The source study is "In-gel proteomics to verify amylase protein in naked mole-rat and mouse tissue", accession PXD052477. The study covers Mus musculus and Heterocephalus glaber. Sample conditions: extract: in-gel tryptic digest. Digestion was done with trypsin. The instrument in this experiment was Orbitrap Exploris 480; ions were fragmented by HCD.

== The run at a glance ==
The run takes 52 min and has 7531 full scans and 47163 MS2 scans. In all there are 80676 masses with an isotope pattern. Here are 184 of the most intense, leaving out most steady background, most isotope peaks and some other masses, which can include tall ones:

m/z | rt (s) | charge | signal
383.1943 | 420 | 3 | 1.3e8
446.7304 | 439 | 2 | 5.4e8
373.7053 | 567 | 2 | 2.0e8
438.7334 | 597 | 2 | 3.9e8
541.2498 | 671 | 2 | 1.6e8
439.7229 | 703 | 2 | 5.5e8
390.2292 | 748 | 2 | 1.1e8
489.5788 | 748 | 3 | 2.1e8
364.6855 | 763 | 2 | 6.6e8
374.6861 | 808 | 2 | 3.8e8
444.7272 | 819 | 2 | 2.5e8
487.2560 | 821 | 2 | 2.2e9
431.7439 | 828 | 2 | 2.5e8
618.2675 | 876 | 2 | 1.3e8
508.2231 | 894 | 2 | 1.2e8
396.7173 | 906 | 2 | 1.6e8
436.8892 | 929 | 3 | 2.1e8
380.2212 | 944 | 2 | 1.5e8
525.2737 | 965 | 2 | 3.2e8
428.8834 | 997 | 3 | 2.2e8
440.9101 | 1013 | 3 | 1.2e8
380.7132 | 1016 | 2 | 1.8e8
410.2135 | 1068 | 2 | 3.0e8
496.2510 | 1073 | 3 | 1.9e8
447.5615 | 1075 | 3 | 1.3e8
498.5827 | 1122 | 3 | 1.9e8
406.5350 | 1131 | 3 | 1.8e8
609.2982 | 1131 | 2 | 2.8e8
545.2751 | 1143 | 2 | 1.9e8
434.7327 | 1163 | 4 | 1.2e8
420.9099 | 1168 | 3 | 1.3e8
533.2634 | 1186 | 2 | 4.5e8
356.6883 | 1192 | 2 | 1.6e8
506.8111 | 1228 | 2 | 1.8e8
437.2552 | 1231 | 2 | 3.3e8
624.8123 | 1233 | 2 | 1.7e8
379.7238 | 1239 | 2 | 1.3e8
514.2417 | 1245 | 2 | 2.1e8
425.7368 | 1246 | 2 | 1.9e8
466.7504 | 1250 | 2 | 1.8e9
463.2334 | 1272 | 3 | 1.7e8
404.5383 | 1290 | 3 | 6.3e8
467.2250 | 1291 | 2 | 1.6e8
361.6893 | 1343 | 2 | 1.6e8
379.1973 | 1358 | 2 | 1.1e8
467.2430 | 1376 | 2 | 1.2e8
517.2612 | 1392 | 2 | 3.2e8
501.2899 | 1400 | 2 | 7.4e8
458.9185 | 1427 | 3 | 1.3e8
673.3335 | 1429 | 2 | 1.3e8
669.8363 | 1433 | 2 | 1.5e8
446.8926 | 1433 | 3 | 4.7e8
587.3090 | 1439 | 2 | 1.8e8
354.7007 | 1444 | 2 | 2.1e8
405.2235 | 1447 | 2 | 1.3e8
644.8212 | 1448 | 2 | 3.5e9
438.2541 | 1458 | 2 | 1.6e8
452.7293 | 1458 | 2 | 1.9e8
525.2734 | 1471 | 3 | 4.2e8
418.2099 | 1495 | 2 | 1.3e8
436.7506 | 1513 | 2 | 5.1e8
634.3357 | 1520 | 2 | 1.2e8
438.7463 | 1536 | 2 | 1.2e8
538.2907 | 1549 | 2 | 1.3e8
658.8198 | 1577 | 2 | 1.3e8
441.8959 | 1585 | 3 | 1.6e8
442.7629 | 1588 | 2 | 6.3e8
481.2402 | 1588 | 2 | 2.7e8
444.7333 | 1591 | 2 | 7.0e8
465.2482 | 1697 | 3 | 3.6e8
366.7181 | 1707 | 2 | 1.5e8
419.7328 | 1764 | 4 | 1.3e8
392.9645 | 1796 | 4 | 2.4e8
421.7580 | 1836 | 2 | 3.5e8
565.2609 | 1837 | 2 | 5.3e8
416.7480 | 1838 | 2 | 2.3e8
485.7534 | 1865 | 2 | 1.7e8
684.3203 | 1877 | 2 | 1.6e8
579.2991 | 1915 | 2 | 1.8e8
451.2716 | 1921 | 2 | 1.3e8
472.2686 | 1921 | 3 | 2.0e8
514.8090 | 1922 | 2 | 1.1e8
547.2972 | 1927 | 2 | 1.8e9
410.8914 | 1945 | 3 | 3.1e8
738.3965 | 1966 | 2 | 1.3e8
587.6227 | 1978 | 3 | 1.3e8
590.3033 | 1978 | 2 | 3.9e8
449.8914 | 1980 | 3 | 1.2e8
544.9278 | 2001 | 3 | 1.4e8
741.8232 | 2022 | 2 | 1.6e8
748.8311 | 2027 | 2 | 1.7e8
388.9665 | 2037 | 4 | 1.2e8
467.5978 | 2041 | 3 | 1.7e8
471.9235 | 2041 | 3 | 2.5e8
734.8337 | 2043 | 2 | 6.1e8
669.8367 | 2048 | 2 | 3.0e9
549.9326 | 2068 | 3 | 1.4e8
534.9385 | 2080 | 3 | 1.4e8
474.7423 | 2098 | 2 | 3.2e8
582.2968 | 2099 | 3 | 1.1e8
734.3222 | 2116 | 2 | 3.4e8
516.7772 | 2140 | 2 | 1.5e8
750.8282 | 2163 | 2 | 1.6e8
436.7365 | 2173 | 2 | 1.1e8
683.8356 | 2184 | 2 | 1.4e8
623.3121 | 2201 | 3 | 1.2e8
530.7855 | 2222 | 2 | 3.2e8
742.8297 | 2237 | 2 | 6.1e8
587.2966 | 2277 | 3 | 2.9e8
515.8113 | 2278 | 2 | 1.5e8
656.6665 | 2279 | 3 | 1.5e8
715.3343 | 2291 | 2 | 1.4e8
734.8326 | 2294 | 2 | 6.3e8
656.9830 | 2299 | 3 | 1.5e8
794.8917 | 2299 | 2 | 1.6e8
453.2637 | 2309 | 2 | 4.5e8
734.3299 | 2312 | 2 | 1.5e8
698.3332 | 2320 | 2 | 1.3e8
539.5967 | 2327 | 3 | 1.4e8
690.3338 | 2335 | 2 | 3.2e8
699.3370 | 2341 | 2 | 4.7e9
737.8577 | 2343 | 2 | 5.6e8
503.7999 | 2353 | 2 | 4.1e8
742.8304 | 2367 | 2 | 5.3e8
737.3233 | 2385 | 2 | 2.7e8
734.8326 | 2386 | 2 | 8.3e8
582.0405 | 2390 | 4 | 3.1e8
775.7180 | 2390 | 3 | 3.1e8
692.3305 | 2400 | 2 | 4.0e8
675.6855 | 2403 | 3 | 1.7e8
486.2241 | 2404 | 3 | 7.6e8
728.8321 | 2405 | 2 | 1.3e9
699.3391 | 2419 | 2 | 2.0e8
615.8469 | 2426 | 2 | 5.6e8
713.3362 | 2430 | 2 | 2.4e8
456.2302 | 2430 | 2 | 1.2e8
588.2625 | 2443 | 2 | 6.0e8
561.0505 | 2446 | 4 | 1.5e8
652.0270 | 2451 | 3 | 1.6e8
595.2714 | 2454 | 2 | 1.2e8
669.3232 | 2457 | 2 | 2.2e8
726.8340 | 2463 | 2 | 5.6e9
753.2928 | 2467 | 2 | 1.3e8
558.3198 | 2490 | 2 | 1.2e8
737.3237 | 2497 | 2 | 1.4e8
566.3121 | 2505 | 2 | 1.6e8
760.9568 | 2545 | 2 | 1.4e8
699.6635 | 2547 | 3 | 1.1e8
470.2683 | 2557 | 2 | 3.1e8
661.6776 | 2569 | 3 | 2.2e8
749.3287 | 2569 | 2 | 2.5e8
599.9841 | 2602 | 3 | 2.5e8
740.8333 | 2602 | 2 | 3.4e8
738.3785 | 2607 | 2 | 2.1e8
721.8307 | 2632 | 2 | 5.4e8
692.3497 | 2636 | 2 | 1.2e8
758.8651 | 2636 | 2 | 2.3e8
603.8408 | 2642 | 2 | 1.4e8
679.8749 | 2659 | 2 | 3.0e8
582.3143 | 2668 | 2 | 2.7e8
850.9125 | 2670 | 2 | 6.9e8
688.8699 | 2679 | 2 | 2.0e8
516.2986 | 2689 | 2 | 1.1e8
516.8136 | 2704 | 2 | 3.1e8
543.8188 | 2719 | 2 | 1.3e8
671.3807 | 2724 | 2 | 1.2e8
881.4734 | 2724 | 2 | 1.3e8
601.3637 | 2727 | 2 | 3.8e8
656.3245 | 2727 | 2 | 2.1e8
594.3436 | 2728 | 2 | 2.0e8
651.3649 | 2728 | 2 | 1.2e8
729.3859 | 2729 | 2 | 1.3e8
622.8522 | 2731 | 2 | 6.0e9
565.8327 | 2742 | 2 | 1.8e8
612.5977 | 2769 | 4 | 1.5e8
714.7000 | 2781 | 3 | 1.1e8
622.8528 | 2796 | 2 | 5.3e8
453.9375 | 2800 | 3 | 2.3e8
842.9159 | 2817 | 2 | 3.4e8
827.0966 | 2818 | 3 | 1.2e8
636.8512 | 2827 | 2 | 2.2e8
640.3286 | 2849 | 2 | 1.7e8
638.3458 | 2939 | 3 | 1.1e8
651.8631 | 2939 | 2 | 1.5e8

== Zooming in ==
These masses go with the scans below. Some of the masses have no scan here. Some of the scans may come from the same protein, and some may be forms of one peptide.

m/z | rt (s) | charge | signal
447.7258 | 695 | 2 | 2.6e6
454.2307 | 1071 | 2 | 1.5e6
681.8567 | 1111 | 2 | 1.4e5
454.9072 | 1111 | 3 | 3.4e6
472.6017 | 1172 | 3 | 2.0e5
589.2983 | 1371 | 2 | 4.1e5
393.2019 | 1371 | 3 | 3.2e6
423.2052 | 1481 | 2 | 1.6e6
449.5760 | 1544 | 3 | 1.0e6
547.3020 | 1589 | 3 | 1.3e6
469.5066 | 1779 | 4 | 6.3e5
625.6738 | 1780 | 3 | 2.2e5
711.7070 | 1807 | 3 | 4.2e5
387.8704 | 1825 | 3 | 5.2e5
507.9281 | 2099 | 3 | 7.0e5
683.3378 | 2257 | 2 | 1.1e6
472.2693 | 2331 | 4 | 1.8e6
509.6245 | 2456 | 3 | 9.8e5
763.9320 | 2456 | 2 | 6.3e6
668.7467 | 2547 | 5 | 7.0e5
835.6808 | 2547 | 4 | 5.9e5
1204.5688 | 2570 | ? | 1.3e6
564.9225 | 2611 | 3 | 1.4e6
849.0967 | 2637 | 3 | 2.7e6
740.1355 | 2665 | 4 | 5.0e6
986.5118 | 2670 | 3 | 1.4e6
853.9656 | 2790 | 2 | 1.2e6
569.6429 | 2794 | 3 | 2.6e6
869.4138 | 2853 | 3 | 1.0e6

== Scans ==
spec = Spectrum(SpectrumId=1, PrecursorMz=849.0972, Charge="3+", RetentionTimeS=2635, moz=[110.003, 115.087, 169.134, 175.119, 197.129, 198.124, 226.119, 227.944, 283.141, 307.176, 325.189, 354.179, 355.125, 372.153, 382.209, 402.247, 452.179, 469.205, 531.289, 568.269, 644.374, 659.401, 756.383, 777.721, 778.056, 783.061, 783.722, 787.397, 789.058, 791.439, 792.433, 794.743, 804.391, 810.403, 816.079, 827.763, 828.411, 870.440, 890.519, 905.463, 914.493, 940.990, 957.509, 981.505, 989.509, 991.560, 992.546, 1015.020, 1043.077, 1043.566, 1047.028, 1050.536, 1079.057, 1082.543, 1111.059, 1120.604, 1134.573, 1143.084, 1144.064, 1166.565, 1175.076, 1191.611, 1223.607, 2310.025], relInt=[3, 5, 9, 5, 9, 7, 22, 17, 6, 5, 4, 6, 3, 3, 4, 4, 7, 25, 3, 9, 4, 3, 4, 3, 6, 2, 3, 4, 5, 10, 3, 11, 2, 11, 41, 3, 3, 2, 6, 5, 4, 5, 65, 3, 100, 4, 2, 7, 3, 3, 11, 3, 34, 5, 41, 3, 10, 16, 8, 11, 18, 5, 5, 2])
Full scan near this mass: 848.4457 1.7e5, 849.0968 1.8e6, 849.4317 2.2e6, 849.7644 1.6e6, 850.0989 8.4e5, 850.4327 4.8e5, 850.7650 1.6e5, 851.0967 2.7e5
Possible identities:
1. VPQGADPAAVRSEM[Oxidation]ETVFLENLR 99%
From: Putative hydroxypyruvate isomerase (HYI, A0A0N8ETZ6, Heterocephalus glaber)
Peak identities: 169.134 [a2] | 175.119 [y1] | 197.129 [b2] | 198.124 [internal PQ-CO] | 226.119 [internal PQ] | 283.141 [internal PQG] | 307.176 [b3-H2O] | 325.189 [b3] | 354.179 [internal PQGA] | 372.153 [internal QGAD] | 382.209 [b4] | 402.247 [y3] | 469.205 [internal PQGAD] | 531.289 [y4] | 568.269 [b6] | 644.374 [y5] | 783.722 [y21+++] | 791.439 [y6] | 816.079 [y22+++] | 827.763 [precursor-CH4SO+++] | 890.519 [y7] | 905.463 [y15++] | 940.990 [y16++] | 957.509 [y17-CH4SO++] | 989.509 [y17++] | 991.560 [y8] | 1015.020 [y18-CH4SO++] | 1047.028 [y18++] | 1050.536 [y19-CH4SO++] | 1079.057 [y20-CH4SO++] | 1082.543 [y19++] | 1111.059 [y20++] | 1120.604 [y9] | 1143.084 [y21-CH4SO++] | 1166.565 [y21-NH3++] | 1175.076 [y21++] | 1191.611 [y22-CH4SO++] | 1223.607 [y22++]

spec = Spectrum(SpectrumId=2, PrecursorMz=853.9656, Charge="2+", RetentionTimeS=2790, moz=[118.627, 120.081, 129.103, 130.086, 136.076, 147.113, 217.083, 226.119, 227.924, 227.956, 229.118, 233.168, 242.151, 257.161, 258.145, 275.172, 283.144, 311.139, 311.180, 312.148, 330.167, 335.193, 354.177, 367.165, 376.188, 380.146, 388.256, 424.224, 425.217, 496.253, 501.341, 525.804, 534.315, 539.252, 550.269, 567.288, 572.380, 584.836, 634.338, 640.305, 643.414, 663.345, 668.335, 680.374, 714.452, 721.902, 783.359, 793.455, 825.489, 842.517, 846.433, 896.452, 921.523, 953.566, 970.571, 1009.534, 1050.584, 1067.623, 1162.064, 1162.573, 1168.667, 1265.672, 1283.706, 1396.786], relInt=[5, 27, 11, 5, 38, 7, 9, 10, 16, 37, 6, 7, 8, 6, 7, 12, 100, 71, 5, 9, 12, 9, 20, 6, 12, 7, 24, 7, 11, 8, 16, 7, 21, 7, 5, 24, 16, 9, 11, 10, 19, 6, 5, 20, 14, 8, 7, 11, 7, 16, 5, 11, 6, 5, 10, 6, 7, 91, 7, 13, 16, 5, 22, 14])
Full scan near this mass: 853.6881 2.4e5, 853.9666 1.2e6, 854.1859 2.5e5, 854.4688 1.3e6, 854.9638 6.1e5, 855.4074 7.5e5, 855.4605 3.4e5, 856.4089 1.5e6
Possible identities:
1. YFLDTPQQAAAILQK 90%
From: Putative hydroxypyruvate isomerase (HYI, A0A0N8ETZ6, Heterocephalus glaber)
Peak identities: 120.081 [immonium F] | 129.103 [y1-H2O] | 130.086 [y1-NH3] | 136.076 [immonium Y] | 147.113 [y1] | 217.083 [internal DT] | 226.119 [internal PQ] | 229.118 [internal LD] | 242.151 [internal LQ] | 257.161 [y2-H2O] | 258.145 [y2-NH3] | 275.172 [y2] | 283.144 [a2] | 311.139 [b2] | 330.167 [internal LDT] | 354.177 [internal PQQ] | 376.188 [internal FLD] | 388.256 [y3] | 424.224 [b3] | 425.217 [internal PQQA] | 496.253 [internal PQQAA] | 501.341 [y4] | 525.804 [y10-NH3++] | 534.315 [y10++] | 539.252 [b4] | 567.288 [internal PQQAAA] | 572.380 [y5] | 584.836 [y11++] | 640.305 [b5] | 643.414 [y6] | 714.452 [y7] | 825.489 [y8-NH3] | 842.517 [y8] | 970.571 [y9] | 1067.623 [y10] | 1168.667 [y11] | 1283.706 [y12] | 1396.786 [y13]

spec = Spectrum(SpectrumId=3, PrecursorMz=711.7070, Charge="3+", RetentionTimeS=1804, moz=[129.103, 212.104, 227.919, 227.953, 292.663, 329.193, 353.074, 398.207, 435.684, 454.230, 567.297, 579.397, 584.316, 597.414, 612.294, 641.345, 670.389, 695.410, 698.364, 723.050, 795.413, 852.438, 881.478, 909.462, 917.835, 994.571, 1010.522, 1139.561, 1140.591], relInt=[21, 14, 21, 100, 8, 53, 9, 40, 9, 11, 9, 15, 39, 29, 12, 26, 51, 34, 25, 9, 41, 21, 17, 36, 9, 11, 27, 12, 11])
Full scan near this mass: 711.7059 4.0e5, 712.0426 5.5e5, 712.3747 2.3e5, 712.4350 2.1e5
Possible identities:
1. LKGSAGGVPGGLETGGPGGPGTPGR 90%
From: Peroxisomal membrane protein 11B (Pex11b, A0AAX6PKI6, Heterocephalus glaber)
Peak identities: 212.104 [internal PGG] | 292.663 [y6++] | 329.193 [y3] | 398.207 [y9++] | 454.230 [internal PGGLE] | 567.297 [y6-NH3] | 584.316 [y6] | 641.345 [y7] | 670.389 [b8] | 698.364 [y8] | 795.413 [y9] | 852.438 [y10] | 881.478 [b11] | 909.462 [y11] | 994.571 [b12] | 1010.522 [y24++] | 1139.561 [y13]

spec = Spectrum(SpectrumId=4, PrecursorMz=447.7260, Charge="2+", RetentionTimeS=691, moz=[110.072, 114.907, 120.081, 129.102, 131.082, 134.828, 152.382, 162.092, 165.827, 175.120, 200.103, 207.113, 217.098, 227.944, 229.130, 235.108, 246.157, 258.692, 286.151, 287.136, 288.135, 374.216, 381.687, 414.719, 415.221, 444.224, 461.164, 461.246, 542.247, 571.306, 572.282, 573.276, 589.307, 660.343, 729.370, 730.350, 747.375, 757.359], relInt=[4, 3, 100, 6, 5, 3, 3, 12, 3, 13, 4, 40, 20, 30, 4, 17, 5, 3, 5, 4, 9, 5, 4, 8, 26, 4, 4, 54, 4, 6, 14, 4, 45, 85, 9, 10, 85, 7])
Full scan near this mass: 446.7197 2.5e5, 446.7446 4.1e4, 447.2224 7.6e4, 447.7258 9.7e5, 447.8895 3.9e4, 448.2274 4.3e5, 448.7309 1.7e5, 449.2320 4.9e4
Possible identities:
1. FSAQSQAR 99%
From: Peroxisomal membrane protein 11B (Pex11b, A0AAX6PKI6, Heterocephalus glaber)
Peak identities: 120.081 [immonium F] | 175.120 [y1] | 200.103 [internal AQ] | 207.113 [a2] | 217.098 [b2-H2O] | 229.130 [y2-NH3] | 235.108 [b2] | 246.157 [y2] | 286.151 [y5-H2O++] | 287.136 [internal SAQ] | 288.135 [b3-H2O] | 374.216 [y3] | 444.224 [y4-NH3] | 461.246 [y4] | 572.282 [y5-NH3] | 589.307 [y5] | 660.343 [y6] | 729.370 [y7-H2O] | 730.350 [y7-NH3] | 747.375 [y7]

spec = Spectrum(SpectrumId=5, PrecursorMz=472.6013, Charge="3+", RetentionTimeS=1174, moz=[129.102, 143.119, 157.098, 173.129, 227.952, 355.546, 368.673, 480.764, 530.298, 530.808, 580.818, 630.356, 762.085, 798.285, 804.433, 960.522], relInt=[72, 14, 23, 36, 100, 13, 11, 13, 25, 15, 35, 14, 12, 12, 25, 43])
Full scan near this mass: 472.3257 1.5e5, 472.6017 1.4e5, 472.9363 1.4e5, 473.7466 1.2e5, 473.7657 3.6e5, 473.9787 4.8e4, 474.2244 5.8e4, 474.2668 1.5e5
Possible identities:
1. GVVTVGVEDREKK 90%
From: Translational activator of cytochrome c oxidase 1 (LOC101703967, G5BDJ7, Heterocephalus glaber)
Peak identities: 129.102 [a2] | 157.098 [b2] | 480.764 [y8++] | 530.298 [y9++] | 580.818 [y10++] | 630.356 [y11++] | 804.433 [y6] | 960.522 [y8]

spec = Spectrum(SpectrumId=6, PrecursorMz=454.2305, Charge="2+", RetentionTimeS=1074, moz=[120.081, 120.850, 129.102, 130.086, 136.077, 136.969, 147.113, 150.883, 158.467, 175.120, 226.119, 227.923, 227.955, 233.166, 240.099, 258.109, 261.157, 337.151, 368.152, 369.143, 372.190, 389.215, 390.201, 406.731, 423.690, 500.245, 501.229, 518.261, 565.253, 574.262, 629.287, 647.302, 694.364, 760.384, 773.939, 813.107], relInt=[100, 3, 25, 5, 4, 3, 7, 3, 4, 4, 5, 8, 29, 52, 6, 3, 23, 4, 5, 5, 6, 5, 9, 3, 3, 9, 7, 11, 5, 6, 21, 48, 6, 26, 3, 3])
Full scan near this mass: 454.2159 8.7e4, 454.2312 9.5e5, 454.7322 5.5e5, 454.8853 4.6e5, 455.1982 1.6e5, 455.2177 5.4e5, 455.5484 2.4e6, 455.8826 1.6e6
Possible identities:
1. FLEQQDK 99%
From: LOW QUALITY PROTEIN: keratin, type II cytoskeletal 6A-like (LOC101709869, A0AAX6QMD1, Heterocephalus glaber)
Peak identities: 120.081 [immonium F] | 129.102 [y1-H2O] | 130.086 [y1-NH3] | 147.113 [y1] | 233.166 [a2] | 240.099 [internal EQ-H2O] | 258.109 [internal EQ] | 261.157 [b2] | 372.190 [b3-H2O] | 390.201 [b3] | 500.245 [b4-H2O] | 501.229 [b4-NH3] | 518.261 [b4] | 629.287 [b5-NH3] | 647.302 [y5] | 760.384 [y6]

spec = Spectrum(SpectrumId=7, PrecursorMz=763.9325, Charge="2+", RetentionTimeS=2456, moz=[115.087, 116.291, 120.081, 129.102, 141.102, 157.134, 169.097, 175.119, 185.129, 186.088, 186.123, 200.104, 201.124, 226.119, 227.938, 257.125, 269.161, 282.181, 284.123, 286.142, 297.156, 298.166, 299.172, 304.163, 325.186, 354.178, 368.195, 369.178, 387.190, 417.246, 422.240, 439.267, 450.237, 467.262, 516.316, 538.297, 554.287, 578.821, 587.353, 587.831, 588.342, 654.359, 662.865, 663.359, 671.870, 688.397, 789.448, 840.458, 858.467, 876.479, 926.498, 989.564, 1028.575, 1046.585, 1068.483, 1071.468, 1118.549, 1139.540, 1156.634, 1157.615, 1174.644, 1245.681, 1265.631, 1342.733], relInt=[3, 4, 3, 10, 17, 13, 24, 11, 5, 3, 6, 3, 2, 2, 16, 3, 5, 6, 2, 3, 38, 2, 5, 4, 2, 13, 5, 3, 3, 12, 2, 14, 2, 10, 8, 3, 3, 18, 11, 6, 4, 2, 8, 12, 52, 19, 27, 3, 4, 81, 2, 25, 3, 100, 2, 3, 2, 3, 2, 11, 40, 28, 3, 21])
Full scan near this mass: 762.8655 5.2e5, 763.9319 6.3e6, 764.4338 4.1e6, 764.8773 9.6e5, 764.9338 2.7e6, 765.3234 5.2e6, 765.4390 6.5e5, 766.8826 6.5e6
Possible identities:
1. ALPAQGLSTTAVLER 99%
From: Sphingosine-1-phosphate lyase 1 (SGPL1, A0A0P6JW87, Heterocephalus glaber)
Peak identities: 141.102 [internal PA-CO] | 157.134 [a2] | 169.097 [internal PA] | 175.119 [y1] | 185.129 [b2] | 186.088 [internal QG] | 200.104 [internal AQ] | 201.124 [internal LS] | 257.125 [internal AQG] | 282.181 [b3] | 297.156 [internal PAQ] | 299.172 [internal QGL] | 304.163 [y2] | 354.178 [internal PAQG] | 417.246 [y3] | 467.262 [internal PAQGL] | 516.316 [y4] | 538.297 [b6] | 578.821 [y11-H2O++] | 587.353 [y5] | 587.831 [y11++] | 662.865 [y13-H2O++] | 663.359 [y13-NH3++] | 671.870 [y13++] | 688.397 [y6] | 789.448 [y7] | 858.467 [y8-H2O] | 876.479 [y8] | 989.564 [y9] | 1028.575 [y10-H2O] | 1046.585 [y10] | 1156.634 [y11-H2O] | 1157.615 [y11-NH3] | 1174.644 [y11] | 1245.681 [y12] | 1342.733 [y13]

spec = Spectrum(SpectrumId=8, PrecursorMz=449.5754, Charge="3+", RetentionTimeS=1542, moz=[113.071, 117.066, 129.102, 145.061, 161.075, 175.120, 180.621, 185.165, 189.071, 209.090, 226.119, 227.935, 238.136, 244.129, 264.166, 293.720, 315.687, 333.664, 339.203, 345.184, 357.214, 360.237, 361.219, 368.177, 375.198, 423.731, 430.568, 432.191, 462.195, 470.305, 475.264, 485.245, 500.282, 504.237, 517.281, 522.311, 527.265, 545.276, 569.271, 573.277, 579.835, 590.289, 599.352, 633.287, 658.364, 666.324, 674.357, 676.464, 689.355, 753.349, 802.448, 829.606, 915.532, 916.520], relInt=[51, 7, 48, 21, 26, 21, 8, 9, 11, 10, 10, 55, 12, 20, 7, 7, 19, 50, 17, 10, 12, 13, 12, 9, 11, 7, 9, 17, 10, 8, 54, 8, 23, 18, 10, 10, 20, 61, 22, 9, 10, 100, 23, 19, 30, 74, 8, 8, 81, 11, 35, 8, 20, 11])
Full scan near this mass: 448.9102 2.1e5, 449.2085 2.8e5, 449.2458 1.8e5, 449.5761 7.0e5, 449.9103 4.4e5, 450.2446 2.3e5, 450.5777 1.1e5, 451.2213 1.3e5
Possible identities:
1. GMDKLIVDDRGK 99%
From: T-complex protein 1 subunit eta (Cct7, A0AAX6PDS9, Heterocephalus glaber)
Peak identities: 129.102 [y1-H2O] | 161.075 [a2] | 180.621 [y3++] | 189.071 [b2] | 238.136 [y4++] | 244.129 [internal DK] | 345.184 [y6++] | 357.214 [internal DKL] | 360.237 [y3] | 430.568 [y11+++] | 432.191 [b4] | 475.264 [y4] | 485.245 [b9-H2O++] | 517.281 [a5] | 522.311 [y9++] | 527.265 [b5-H2O] | 545.276 [b5] | 579.835 [y10++] | 590.289 [y5] | 658.364 [b6] | 689.355 [y6] | 802.448 [y7] | 915.532 [y8]

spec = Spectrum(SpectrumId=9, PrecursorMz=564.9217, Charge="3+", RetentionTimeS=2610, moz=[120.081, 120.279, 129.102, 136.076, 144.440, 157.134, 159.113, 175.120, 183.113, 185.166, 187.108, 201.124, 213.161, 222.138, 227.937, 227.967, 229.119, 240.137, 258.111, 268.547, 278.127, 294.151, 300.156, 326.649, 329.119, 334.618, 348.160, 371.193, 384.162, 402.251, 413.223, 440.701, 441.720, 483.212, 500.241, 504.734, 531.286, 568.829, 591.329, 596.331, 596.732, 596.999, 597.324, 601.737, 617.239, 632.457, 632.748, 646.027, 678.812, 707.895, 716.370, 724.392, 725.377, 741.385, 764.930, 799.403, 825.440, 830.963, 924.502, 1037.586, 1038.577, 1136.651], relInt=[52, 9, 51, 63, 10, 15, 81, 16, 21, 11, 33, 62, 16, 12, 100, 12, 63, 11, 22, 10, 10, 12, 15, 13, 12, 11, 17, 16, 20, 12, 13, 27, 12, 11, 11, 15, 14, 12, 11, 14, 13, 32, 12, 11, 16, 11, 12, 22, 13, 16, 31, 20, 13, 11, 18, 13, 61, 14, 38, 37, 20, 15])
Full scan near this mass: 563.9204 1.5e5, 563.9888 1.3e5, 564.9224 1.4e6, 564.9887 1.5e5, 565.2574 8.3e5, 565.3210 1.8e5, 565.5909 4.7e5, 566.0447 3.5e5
Possible identities: unknown

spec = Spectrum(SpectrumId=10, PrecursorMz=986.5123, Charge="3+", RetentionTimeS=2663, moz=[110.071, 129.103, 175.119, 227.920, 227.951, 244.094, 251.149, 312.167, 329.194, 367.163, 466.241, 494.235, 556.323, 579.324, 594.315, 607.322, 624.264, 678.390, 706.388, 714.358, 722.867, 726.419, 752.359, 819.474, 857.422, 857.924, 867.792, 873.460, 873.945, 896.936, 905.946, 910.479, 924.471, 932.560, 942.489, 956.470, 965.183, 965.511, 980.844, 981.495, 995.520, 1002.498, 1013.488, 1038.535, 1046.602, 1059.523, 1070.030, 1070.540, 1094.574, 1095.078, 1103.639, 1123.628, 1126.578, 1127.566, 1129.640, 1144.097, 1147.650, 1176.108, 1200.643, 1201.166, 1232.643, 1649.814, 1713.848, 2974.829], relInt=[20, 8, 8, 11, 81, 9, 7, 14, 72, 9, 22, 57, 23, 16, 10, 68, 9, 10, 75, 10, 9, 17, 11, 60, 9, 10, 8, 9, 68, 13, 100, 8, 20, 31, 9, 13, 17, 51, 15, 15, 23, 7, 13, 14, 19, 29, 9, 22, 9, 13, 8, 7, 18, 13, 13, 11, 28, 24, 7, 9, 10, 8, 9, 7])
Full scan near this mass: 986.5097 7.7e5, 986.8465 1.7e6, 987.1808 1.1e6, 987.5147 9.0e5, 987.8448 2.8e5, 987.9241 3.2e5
Possible identities:
1. DAGLHLVLINTPPGDQEKGEM[Oxidation]GLGAVPGR 99%
From: Putative hydroxypyruvate isomerase (HYI, A0A0N8ETZ6, Heterocephalus glaber)
Peak identities: 110.071 [immonium H] | 175.119 [y1] | 244.094 [b3] | 251.149 [internal LH] | 312.167 [y3-NH3] | 329.194 [y3] | 367.163 [internal PPGD] | 466.241 [a5] | 494.235 [b5] | 556.323 [y6] | 579.324 [a6] | 594.315 [y12++] | 607.322 [b6] | 624.264 [internal PPGDQE] | 678.390 [a7] | 706.388 [b7] | 714.358 [y14-NH3++] | 722.867 [y14++] | 726.419 [y8] | 819.474 [b8] | 857.422 [y17++] | 857.924 [y17++ iso1] | 873.460 [y9] | 873.945 [y18-CH4SO++] | 896.936 [y18-H2O++] | 905.946 [y18++] | 924.471 [y19-CH4SO++] | 932.560 [b9] | 956.470 [y19++] | 965.183 [precursor-CH4SO+++] | 965.511 [precursor-CH4SO+++ iso1] | 980.844 [precursor-NH3+++] | 981.495 [y20-CH4SO++] | 1002.498 [y10] | 1013.488 [y20++] | 1046.602 [b10] | 1059.523 [y11] | 1070.030 [y21++] | 1070.540 [y21++ iso1] | 1094.574 [y22-CH4SO++] | 1095.078 [y22-CH4SO++ iso1] | 1123.628 [y12-CH4SO] | 1126.578 [y22++] | 1129.640 [b11-H2O] | 1147.650 [b11] | 1176.108 [y23++] | 1200.643 [y24-CH4SO++] | 1232.643 [y24++]

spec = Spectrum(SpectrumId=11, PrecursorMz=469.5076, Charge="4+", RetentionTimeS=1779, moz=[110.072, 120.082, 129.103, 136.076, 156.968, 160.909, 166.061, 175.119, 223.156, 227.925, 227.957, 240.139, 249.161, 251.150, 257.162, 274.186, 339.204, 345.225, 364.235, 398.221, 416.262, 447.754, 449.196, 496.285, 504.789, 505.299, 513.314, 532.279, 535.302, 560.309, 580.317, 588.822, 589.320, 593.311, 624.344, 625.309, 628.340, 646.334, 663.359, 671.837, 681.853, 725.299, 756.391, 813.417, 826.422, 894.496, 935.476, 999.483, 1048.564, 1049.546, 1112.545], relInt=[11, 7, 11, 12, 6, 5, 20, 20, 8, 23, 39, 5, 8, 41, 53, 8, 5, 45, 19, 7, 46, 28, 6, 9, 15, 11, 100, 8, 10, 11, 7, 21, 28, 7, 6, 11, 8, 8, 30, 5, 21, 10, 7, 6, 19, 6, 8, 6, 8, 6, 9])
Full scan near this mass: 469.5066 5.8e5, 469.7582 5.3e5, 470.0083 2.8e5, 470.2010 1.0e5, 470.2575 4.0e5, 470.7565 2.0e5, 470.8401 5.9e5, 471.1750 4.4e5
Possible identities:
1. IHLM[Oxidation]AGRVPQGADPAAVR 99%
From: Putative hydroxypyruvate isomerase (HYI, A0A0N8ETZ6, Heterocephalus glaber)
Peak identities: 110.072 [immonium H] | 175.119 [y1] | 223.156 [a2] | 251.150 [b2] | 257.162 [y5++] | 274.186 [y2] | 339.204 [internal PAAV] | 345.225 [y3] | 364.235 [b3] | 398.221 [b7++] | 416.262 [y4] | 447.754 [b8++] | 496.285 [b9++] | 513.314 [y5] | 532.279 [y11-NH3++] | 560.309 [b10++] | 588.822 [b11++] | 589.320 [b11++ iso1] | 624.344 [b12++] | 628.340 [y6] | 681.853 [b13++] | 756.391 [y8] | 894.496 [b8]

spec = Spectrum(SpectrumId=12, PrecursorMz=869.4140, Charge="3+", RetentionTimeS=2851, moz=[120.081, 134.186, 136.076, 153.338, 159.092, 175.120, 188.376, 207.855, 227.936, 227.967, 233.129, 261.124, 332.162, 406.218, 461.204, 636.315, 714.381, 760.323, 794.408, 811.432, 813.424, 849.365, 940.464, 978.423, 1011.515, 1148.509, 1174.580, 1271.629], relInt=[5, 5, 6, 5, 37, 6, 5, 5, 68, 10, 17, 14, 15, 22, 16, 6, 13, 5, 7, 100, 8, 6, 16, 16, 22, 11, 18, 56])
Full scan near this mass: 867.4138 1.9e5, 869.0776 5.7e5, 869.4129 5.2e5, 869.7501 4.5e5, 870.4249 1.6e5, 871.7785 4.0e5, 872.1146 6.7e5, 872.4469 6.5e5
Possible identities:
1. AAGSSGFEAAEVAWPYAEPPEALER selected as M+1 90%
From: Putative hydroxypyruvate isomerase (HYI, A0A0N8ETZ6, Heterocephalus glaber)
Peak identities: 120.081 [immonium F] | 136.076 [immonium Y] | 159.092 [immonium W] | 175.120 [y1] | 233.129 [internal PY-CO] | 261.124 [internal PY] | 332.162 [internal PYA] | 406.218 [y7++] | 461.204 [internal PYAE] | 636.315 [y11++] | 714.381 [y6] | 760.323 [b9-H2O] | 794.408 [y7-NH3] | 811.432 [y7] | 849.365 [b10] | 940.464 [y8] | 978.423 [b11] | 1011.515 [y9] | 1148.509 [b13] | 1174.580 [y10] | 1271.629 [y11]

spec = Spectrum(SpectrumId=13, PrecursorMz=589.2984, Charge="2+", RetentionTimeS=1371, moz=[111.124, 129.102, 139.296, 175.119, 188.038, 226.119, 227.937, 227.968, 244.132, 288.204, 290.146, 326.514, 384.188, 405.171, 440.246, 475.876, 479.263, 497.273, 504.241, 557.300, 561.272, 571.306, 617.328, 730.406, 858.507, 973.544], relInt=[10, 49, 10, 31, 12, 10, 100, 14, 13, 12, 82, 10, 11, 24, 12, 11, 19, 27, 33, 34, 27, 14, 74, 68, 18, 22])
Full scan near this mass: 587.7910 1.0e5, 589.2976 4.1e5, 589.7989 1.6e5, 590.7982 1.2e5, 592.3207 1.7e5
Possible identities:
1. GM[Oxidation]DKLIVDDR 99%
From: T-complex protein 1 subunit eta (Cct7, A0AAX6PDS9, Heterocephalus glaber)
Peak identities: 175.119 [y1] | 244.132 [internal DK] | 290.146 [y2] | 384.188 [b4-CH4SO] | 405.171 [y3] | 497.273 [b5-CH4SO] | 504.241 [y4] | 557.300 [precursor-CH4SO++] | 561.272 [b5] | 617.328 [y5] | 730.406 [y6] | 858.507 [y7] | 973.544 [y8]

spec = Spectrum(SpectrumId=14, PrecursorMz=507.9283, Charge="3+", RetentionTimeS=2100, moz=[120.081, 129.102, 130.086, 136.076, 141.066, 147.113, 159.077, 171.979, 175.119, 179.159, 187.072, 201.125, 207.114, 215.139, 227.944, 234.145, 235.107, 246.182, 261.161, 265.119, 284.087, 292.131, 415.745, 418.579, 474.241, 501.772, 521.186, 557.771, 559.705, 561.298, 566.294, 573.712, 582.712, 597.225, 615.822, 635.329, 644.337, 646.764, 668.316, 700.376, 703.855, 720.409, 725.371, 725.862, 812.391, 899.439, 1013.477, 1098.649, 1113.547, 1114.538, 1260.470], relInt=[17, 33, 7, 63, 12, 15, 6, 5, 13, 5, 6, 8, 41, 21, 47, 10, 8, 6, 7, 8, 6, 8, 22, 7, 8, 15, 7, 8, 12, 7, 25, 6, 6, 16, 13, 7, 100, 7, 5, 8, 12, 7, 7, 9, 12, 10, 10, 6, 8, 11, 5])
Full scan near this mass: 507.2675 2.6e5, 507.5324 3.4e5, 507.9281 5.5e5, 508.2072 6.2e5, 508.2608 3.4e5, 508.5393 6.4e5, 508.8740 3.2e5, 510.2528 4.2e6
Possible identities:
1. AYGVEGDLSEVARR 99%
From: Diphosphomevalonate decarboxylase (MVD, A0A0P6JI25, Heterocephalus glaber)
Peak identities: 136.076 [immonium Y] | 159.077 [internal EG-CO] | 175.119 [y1] | 187.072 [internal EG] | 201.125 [internal LS] | 207.114 [a2] | 235.107 [b2] | 292.131 [b3] | 415.745 [y7++] | 501.772 [y9++] | 557.771 [y10-NH3++] | 566.294 [y10++] | 615.822 [y11++] | 635.329 [y12-H2O++] | 644.337 [y12++] | 700.376 [y6-NH3] | 725.862 [y13++] | 1113.547 [y10-H2O] | 1114.538 [y10-NH3]

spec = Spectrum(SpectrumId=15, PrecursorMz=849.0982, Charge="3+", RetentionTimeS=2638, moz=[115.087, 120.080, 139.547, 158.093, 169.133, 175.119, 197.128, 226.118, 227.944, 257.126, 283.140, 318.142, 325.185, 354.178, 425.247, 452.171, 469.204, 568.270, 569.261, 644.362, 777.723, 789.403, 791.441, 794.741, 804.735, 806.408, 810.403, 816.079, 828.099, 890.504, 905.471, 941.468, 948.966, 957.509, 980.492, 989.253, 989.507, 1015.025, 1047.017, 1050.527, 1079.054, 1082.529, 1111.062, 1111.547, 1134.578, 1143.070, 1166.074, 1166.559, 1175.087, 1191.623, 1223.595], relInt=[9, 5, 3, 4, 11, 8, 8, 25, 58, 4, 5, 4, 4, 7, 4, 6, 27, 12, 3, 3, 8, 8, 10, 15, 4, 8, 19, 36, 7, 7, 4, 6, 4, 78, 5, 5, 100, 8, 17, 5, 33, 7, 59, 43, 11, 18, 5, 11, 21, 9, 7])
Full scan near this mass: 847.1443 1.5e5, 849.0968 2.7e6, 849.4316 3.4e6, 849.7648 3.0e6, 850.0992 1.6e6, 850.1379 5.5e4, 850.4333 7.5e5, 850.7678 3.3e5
The same precursor as scan 1 and at about the same time. The peaks in common include scan 1's y7, y15++, y17++, y18++, y19++, y20++, y21++ and y22++.
Possible identities:
1. VPQGADPAAVRSEM[Oxidation]ETVFLENLR 99%
From: Putative hydroxypyruvate isomerase (HYI, A0A0N8ETZ6, Heterocephalus glaber)
Peak identities: 120.080 [immonium F] | 158.093 [y1-NH3] | 169.133 [a2] | 175.119 [y1] | 197.128 [b2] | 226.118 [internal PQ] | 257.126 [internal QGA] | 283.140 [internal PQG] | 325.185 [b3] | 354.178 [internal PQGA] | 469.204 [internal PQGAD] | 568.270 [b6] | 644.362 [y5] | 789.403 [b9-H2O] | 791.441 [y6] | 890.504 [y7] | 905.471 [y15++] | 957.509 [y17-CH4SO++] | 980.492 [y17-H2O++] | 989.507 [y17++] | 1015.025 [y18-CH4SO++] | 1047.017 [y18++] | 1079.054 [y20-CH4SO++] | 1082.529 [y19++] | 1111.062 [y20++] | 1143.070 [y21-CH4SO++] | 1166.074 [y21-H2O++] | 1166.559 [y21-NH3++] | 1175.087 [y21++] | 1223.595 [y22++]

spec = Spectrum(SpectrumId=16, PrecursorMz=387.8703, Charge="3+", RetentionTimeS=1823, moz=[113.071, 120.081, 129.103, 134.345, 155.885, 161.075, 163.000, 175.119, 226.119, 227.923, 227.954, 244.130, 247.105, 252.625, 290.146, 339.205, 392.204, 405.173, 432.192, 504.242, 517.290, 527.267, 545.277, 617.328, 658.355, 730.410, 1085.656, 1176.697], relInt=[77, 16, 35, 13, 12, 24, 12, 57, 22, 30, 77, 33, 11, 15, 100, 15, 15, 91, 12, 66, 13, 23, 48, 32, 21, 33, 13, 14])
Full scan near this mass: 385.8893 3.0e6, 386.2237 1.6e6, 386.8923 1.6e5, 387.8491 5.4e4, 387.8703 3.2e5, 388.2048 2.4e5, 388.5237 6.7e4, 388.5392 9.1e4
Against scan 13, the neutral mass is about 15.99 Da lighter. The peaks in common include that scan's y1, y2, y3, y4, y5 and y6. Shifted by that mass: scan 13's b5 to 545.277.
Possible identities:
1. GMDKLIVDDR 99%
From: T-complex protein 1 subunit eta (Cct7, A0AAX6PDS9, Heterocephalus glaber)
Peak identities: 161.075 [a2] | 175.119 [y1] | 244.130 [internal DK] | 252.625 [y4++] | 290.146 [y2] | 405.173 [y3] | 432.192 [b4] | 504.242 [y4] | 527.267 [b5-H2O] | 545.277 [b5] | 617.328 [y5] | 658.355 [b6] | 730.410 [y6]

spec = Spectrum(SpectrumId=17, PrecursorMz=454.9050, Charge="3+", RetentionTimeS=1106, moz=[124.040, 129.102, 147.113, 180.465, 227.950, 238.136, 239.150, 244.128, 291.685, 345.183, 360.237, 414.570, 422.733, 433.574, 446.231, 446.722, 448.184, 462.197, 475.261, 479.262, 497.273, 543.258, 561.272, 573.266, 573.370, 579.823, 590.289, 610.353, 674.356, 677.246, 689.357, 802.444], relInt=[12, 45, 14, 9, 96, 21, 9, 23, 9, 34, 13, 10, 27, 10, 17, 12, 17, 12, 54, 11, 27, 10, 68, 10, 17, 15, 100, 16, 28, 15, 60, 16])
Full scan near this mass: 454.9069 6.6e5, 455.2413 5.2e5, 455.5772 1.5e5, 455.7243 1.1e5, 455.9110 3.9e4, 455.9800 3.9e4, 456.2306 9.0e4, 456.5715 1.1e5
Against scan 8, this peptide measures about 15.99 Da heavier. Recurring here: scan 8's y3, y4, y4++, y5, y6, y6++, y7 and y10++. Moved by the same mass: that scan's b4 to 448.184, b5 to 561.272, b6 to 674.356.
Possible identities:
1. GM[Oxidation]DKLIVDDRGK 90%
From: T-complex protein 1 subunit eta (Cct7, A0AAX6PDS9, Heterocephalus glaber)
Peak identities: 129.102 [y1-H2O] | 147.113 [y1] | 238.136 [y4++] | 244.128 [internal DK] | 345.183 [y6++] | 360.237 [y3] | 433.574 [precursor-CH4SO+++] | 448.184 [b4] | 475.261 [y4] | 497.273 [b5-CH4SO] | 543.258 [b5-H2O] | 561.272 [b5] | 573.266 [y5-NH3] | 579.823 [y10++] | 590.289 [y5] | 610.353 [b6-CH4SO] | 674.356 [b6] | 689.357 [y6] | 802.444 [y7]

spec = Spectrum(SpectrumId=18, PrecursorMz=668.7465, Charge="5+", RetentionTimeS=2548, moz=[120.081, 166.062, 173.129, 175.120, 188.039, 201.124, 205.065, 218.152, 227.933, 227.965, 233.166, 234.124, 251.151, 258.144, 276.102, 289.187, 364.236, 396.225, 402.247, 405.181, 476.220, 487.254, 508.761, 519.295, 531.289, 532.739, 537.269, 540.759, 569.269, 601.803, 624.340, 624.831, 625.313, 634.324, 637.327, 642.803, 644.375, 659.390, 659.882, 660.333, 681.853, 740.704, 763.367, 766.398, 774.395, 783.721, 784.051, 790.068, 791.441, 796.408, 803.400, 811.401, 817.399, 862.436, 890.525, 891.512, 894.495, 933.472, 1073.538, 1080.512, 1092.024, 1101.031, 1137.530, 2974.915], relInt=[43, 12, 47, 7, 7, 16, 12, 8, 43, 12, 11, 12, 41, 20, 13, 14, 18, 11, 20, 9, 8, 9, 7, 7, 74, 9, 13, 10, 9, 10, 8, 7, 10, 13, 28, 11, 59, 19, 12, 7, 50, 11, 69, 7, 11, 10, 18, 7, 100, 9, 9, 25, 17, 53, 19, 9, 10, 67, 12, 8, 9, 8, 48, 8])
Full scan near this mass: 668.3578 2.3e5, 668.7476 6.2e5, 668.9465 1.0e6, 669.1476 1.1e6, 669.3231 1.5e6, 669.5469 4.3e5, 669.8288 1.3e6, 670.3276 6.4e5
Compared with scan 15, the neutral mass is about 794.42 Da heavier. Recurring here: scan 15's y1, y5 and y6.
Possible identities:
1. IHLM[Oxidation]AGRVPQGADPAAVRSEM[Oxidation]ETVFLENLR 99%
From: Putative hydroxypyruvate isomerase (HYI, A0A0N8ETZ6, Heterocephalus glaber)
Peak identities: 120.081 [immonium F] | 175.120 [y1] | 251.151 [b2] | 276.102 [internal M[Oxidation]AG] | 364.236 [b3] | 396.225 [y6++] | 402.247 [y3] | 487.254 [b14+++] | 531.289 [y4] | 624.340 [b12++] | 625.313 [y10-H2O++] | 634.324 [y10++] | 644.375 [y5] | 681.853 [b13++] | 740.704 [b21+++] | 783.721 [b22+++] | 784.051 [b22+++ iso1] | 791.441 [y6] | 811.401 [y13-H2O++] | 817.399 [b23+++] | 894.495 [b8] | 1073.538 [y19-H2O++]
Further peaks fit a co-eluting peptide: SLGM[Oxidation]AVEDMVAAK, 2+, precursor 669.33. Ions: 201.124 [b2] | 218.152 [y2] | 258.144 [b3] | 289.187 [y3] | 405.181 [b4] | 476.220 [b5] | 519.295 [y5] | 763.367 [y7] | 862.436 [y8] | 933.472 [y9] | 1080.512 [y10] | 1137.530 [y11]

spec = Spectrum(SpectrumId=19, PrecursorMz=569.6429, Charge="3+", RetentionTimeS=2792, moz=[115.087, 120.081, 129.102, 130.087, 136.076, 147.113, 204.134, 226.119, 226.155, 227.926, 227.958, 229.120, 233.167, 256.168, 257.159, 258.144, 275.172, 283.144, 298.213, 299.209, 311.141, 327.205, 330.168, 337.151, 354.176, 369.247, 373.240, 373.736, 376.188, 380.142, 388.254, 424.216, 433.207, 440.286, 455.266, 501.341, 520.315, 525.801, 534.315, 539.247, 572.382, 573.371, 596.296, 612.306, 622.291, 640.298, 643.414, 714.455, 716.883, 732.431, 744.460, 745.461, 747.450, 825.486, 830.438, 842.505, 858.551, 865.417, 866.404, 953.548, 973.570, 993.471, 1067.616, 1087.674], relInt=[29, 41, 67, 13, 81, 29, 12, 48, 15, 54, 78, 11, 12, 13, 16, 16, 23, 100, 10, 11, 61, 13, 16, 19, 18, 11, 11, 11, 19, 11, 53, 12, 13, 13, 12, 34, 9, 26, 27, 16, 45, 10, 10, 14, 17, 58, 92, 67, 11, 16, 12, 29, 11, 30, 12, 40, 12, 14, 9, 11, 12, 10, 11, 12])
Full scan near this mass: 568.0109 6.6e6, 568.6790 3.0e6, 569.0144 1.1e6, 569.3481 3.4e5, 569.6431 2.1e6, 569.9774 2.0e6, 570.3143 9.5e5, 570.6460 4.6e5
The same neutral mass as scan 2, at another charge and at about the same time. Shared peaks include that scan's y3, y4, y5, y6, y7, y8, y10 and y10++.
Possible identities:
1. YFLDTPQQAAAILQK 99%
From: Putative hydroxypyruvate isomerase (HYI, A0A0N8ETZ6, Heterocephalus glaber)
Peak identities: 120.081 [immonium F] | 129.102 [y1-H2O] | 130.087 [y1-NH3] | 136.076 [immonium Y] | 147.113 [y1] | 226.119 [internal PQ] | 229.120 [internal LD] | 256.168 [internal AAI] | 257.159 [y2-H2O] | 258.144 [y2-NH3] | 275.172 [y2] | 283.144 [a2] | 298.213 [internal AIL] | 311.141 [b2] | 327.205 [internal AAAI] | 330.168 [internal LDT] | 354.176 [internal PQQ] | 376.188 [internal FLD] | 388.254 [y3] | 424.216 [b3] | 501.341 [y4] | 525.801 [y10-NH3++] | 534.315 [y10++] | 539.247 [b4] | 572.382 [y5] | 612.306 [a5] | 622.291 [b5-H2O] | 640.298 [b5] | 643.414 [y6] | 714.455 [y7] | 825.486 [y8-NH3] | 842.505 [y8] | 865.417 [b7] | 953.548 [y9-NH3] | 993.471 [b8] | 1067.616 [y10]

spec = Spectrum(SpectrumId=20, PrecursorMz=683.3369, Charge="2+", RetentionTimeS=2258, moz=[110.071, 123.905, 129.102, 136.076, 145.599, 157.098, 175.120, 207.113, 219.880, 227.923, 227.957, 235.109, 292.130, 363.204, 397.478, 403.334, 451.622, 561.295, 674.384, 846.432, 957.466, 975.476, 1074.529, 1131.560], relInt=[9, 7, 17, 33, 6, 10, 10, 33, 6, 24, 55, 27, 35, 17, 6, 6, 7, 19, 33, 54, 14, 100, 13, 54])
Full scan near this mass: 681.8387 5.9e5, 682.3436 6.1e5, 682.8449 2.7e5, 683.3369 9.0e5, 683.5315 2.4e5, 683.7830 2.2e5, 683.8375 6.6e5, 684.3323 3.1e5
Compared with scan 14, this peptide measures about 156.10 Da lighter. Shared peaks include that scan's b2, b3 and y1.
Possible identities:
1. AYGVEGDLSEVAR 99%
From: Diphosphomevalonate decarboxylase (MVD, A0A0P6JI25, Heterocephalus glaber)
Peak identities: 129.102 [internal GV-CO] | 136.076 [immonium Y] | 157.098 [internal GV] | 175.120 [y1] | 207.113 [a2] | 235.109 [b2] | 292.130 [b3] | 561.295 [y5] | 674.384 [y6] | 846.432 [y8] | 957.466 [y9-H2O] | 975.476 [y9] | 1131.560 [y11]

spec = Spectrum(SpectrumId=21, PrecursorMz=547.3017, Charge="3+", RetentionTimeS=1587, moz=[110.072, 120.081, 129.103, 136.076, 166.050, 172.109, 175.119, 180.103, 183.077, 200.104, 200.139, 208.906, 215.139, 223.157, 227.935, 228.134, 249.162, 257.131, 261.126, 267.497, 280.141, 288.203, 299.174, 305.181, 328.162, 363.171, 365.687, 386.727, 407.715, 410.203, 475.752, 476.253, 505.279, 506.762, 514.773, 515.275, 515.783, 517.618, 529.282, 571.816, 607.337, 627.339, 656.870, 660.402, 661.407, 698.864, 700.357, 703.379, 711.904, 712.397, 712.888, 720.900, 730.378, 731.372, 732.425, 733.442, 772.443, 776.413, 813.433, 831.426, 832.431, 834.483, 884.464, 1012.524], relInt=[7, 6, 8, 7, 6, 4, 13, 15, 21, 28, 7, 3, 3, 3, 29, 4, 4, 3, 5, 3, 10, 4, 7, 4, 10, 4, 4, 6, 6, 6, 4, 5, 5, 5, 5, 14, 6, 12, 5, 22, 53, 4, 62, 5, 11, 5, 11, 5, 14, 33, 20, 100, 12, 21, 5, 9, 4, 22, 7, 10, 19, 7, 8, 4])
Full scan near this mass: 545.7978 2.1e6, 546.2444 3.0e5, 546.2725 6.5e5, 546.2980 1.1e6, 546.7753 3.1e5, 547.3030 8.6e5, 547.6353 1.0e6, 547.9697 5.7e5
Possible identities:
1. AQQVALQEQEIARR 99%
From: Flotillin (Flot1, G5C3C4, Heterocephalus glaber)
Peak identities: 172.109 [a2] | 175.119 [y1] | 183.077 [b2-NH3] | 200.104 [b2] | 200.139 [internal QV-CO] | 228.134 [internal QV] | 299.174 [internal QVA] | 328.162 [b3] | 386.727 [y6++] | 410.203 [b4-NH3] | 506.762 [y8-NH3++] | 515.275 [y8++] | 571.816 [y9++] | 607.337 [y10++] | 656.870 [y11++] | 720.900 [y12++] | 772.443 [y6] | 776.413 [y13-NH3++] | 884.464 [y7-NH3] | 1012.524 [y8-NH3]

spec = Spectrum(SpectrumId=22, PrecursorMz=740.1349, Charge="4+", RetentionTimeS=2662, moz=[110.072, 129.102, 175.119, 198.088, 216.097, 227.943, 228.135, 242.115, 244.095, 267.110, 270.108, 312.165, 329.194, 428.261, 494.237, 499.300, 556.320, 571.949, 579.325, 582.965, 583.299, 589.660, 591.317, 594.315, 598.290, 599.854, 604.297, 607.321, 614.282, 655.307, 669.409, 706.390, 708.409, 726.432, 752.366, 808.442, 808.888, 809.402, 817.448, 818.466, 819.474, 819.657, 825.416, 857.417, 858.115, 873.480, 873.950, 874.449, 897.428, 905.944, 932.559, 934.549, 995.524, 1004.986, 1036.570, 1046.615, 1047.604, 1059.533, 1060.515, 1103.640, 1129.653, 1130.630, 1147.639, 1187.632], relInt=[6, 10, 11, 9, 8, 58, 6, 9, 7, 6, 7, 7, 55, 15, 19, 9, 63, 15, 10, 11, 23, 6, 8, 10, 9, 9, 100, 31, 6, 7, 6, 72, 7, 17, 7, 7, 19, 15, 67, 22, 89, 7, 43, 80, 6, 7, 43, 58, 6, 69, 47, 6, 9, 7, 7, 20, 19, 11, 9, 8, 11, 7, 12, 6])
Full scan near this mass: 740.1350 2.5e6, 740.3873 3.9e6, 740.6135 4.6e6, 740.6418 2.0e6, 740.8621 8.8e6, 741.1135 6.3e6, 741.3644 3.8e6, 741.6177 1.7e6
The same neutral mass as scan 10, in a different charge state and at about the same time. Shared peaks include scan 10's y1, y3, y6, y8, y11, y12++, y17++ and y18++.
Possible identities:
1. DAGLHLVLINTPPGDQEKGEM[Oxidation]GLGAVPGR 99%
From: Putative hydroxypyruvate isomerase (HYI, A0A0N8ETZ6, Heterocephalus glaber)
Peak identities: 110.072 [immonium H] | 175.119 [y1] | 216.097 [a3] | 228.135 [internal IN] | 244.095 [b3] | 270.108 [internal PGD] | 312.165 [y3-NH3] | 329.194 [y3] | 428.261 [y4] | 494.237 [b5] | 499.300 [y5] | 556.320 [y6] | 571.949 [y17+++] | 579.325 [a6] | 594.315 [y12++] | 604.297 [y18+++] | 607.321 [b6] | 655.307 [internal PGDQEK] | 669.409 [y7] | 706.390 [b7] | 726.432 [y8] | 808.888 [y16++] | 819.474 [b8] | 825.416 [y17-CH4SO++] | 857.417 [y17++] | 873.950 [y18-CH4SO++] | 874.449 [y18-CH4SO++ iso1] | 897.428 [y18-NH3++] | 905.944 [y18++] | 932.559 [b9] | 995.524 [y11-CH4SO] | 1059.533 [y11] | 1130.630 [b11-NH3] | 1187.632 [y12]

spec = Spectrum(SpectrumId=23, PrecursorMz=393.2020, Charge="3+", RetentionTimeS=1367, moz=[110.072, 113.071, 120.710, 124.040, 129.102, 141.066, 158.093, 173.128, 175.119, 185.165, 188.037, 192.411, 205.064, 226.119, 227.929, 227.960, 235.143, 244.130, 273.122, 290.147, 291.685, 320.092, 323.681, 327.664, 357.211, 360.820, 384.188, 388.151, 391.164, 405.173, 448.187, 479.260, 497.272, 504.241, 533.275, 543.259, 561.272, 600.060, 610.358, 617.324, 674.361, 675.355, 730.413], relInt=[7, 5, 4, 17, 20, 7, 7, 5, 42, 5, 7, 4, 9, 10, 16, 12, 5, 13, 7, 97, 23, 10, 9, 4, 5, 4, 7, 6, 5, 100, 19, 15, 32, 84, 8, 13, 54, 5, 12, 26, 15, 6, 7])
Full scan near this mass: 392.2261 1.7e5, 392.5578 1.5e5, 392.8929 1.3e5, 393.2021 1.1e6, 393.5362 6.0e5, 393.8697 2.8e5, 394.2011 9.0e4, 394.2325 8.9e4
The same neutral mass as scan 13, in a different charge state and at about the same time. Recurring here: that scan's b5, y1, y2, y3, y4, y5 and y6.
Possible identities:
1. GM[Oxidation]DKLIVDDR 99%
From: T-complex protein 1 subunit eta (Cct7, A0AAX6PDS9, Heterocephalus glaber)
Peak identities: 141.066 [b2-CH4SO] | 158.093 [y1-NH3] | 175.119 [y1] | 205.064 [b2] | 244.130 [internal DK] | 273.122 [y2-NH3] | 290.147 [y2] | 320.092 [b3] | 357.211 [internal DKL] | 384.188 [b4-CH4SO] | 388.151 [y3-NH3] | 391.164 [internal M[Oxidation]DK] | 405.173 [y3] | 448.187 [b4] | 497.272 [b5-CH4SO] | 504.241 [y4] | 533.275 [a5] | 543.259 [b5-H2O] | 561.272 [b5] | 610.358 [b6-CH4SO] | 617.324 [y5] | 674.361 [b6] | 730.413 [y6]

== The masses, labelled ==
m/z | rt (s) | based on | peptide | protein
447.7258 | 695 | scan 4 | FSAQSQAR | Pex11b
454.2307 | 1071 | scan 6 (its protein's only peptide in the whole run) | FLEQQDK | LOW QUALITY PROTEIN: keratin, type II cytoskeletal 6A-like (A0AAX6QMD1) (rests on one peptide)
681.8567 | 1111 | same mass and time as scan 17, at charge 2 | GM[Oxidation]DKLIVDDRGK | Cct7
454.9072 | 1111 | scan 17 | GM[Oxidation]DKLIVDDRGK | Cct7
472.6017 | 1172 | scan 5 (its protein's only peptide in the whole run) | GVVTVGVEDREKK | Translational activator of cytochrome c oxidase 1 (G5BDJ7) (rests on one peptide)
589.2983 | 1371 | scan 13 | GM[Oxidation]DKLIVDDR | Cct7
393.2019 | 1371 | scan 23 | GM[Oxidation]DKLIVDDR | Cct7
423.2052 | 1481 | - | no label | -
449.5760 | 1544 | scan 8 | GMDKLIVDDRGK | Cct7
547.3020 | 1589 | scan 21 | AQQVALQEQEIARR | Flot1
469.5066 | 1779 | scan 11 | IHLM[Oxidation]AGRVPQGADPAAVR | HYI
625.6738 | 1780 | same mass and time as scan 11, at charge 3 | IHLM[Oxidation]AGRVPQGADPAAVR | HYI
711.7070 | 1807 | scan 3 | LKGSAGGVPGGLETGGPGGPGTPGR | Pex11b
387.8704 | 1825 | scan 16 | GMDKLIVDDR | Cct7
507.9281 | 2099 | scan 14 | AYGVEGDLSEVARR | MVD
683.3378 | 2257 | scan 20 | AYGVEGDLSEVAR | MVD
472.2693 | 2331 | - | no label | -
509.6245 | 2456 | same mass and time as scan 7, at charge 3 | ALPAQGLSTTAVLER | SGPL1
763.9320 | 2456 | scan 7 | ALPAQGLSTTAVLER | SGPL1
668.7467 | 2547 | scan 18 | IHLM[Oxidation]AGRVPQGADPAAVRSEM[Oxidation]ETVFLENLR | HYI
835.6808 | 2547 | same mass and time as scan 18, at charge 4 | IHLM[Oxidation]AGRVPQGADPAAVRSEM[Oxidation]ETVFLENLR | HYI
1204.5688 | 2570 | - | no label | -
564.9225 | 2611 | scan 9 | no label | -
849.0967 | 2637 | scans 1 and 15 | VPQGADPAAVRSEM[Oxidation]ETVFLENLR | HYI
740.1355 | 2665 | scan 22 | DAGLHLVLINTPPGDQEKGEM[Oxidation]GLGAVPGR | HYI
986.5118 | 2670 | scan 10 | DAGLHLVLINTPPGDQEKGEM[Oxidation]GLGAVPGR | HYI
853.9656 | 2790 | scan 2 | YFLDTPQQAAAILQK | HYI
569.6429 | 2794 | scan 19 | YFLDTPQQAAAILQK | HYI
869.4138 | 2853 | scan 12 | AAGSSGFEAAEVAWPYAEPPEALER selected as M+1 | HYI

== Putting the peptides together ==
- Scans 1, 2, 10, 11, 12, 15, 18, 19 and 22: 6 peptides of Putative hydroxypyruvate isomerase (HYI, A0A0N8ETZ6, Heterocephalus glaber). These scans cover residues 26-50, 54-82, 105-134 and 161-175 of its 277 residues.
- Scans 3 and 4: 2 peptides of Peroxisomal membrane protein 11B (Pex11b, A0AAX6PKI6, Heterocephalus glaber). These scans cover residues 21-28 and 171-195 of its 273 residues.
- Scans 8, 13, 16, 17 and 23: 2 peptides of T-complex protein 1 subunit eta (Cct7, A0AAX6PDS9, Heterocephalus glaber). These scans cover residues 44-55 of its 543 residues.
- Scans 14 and 20: 2 peptides of Diphosphomevalonate decarboxylase (MVD, A0A0P6JI25, Heterocephalus glaber). These scans cover residues 162-175 of its 423 residues.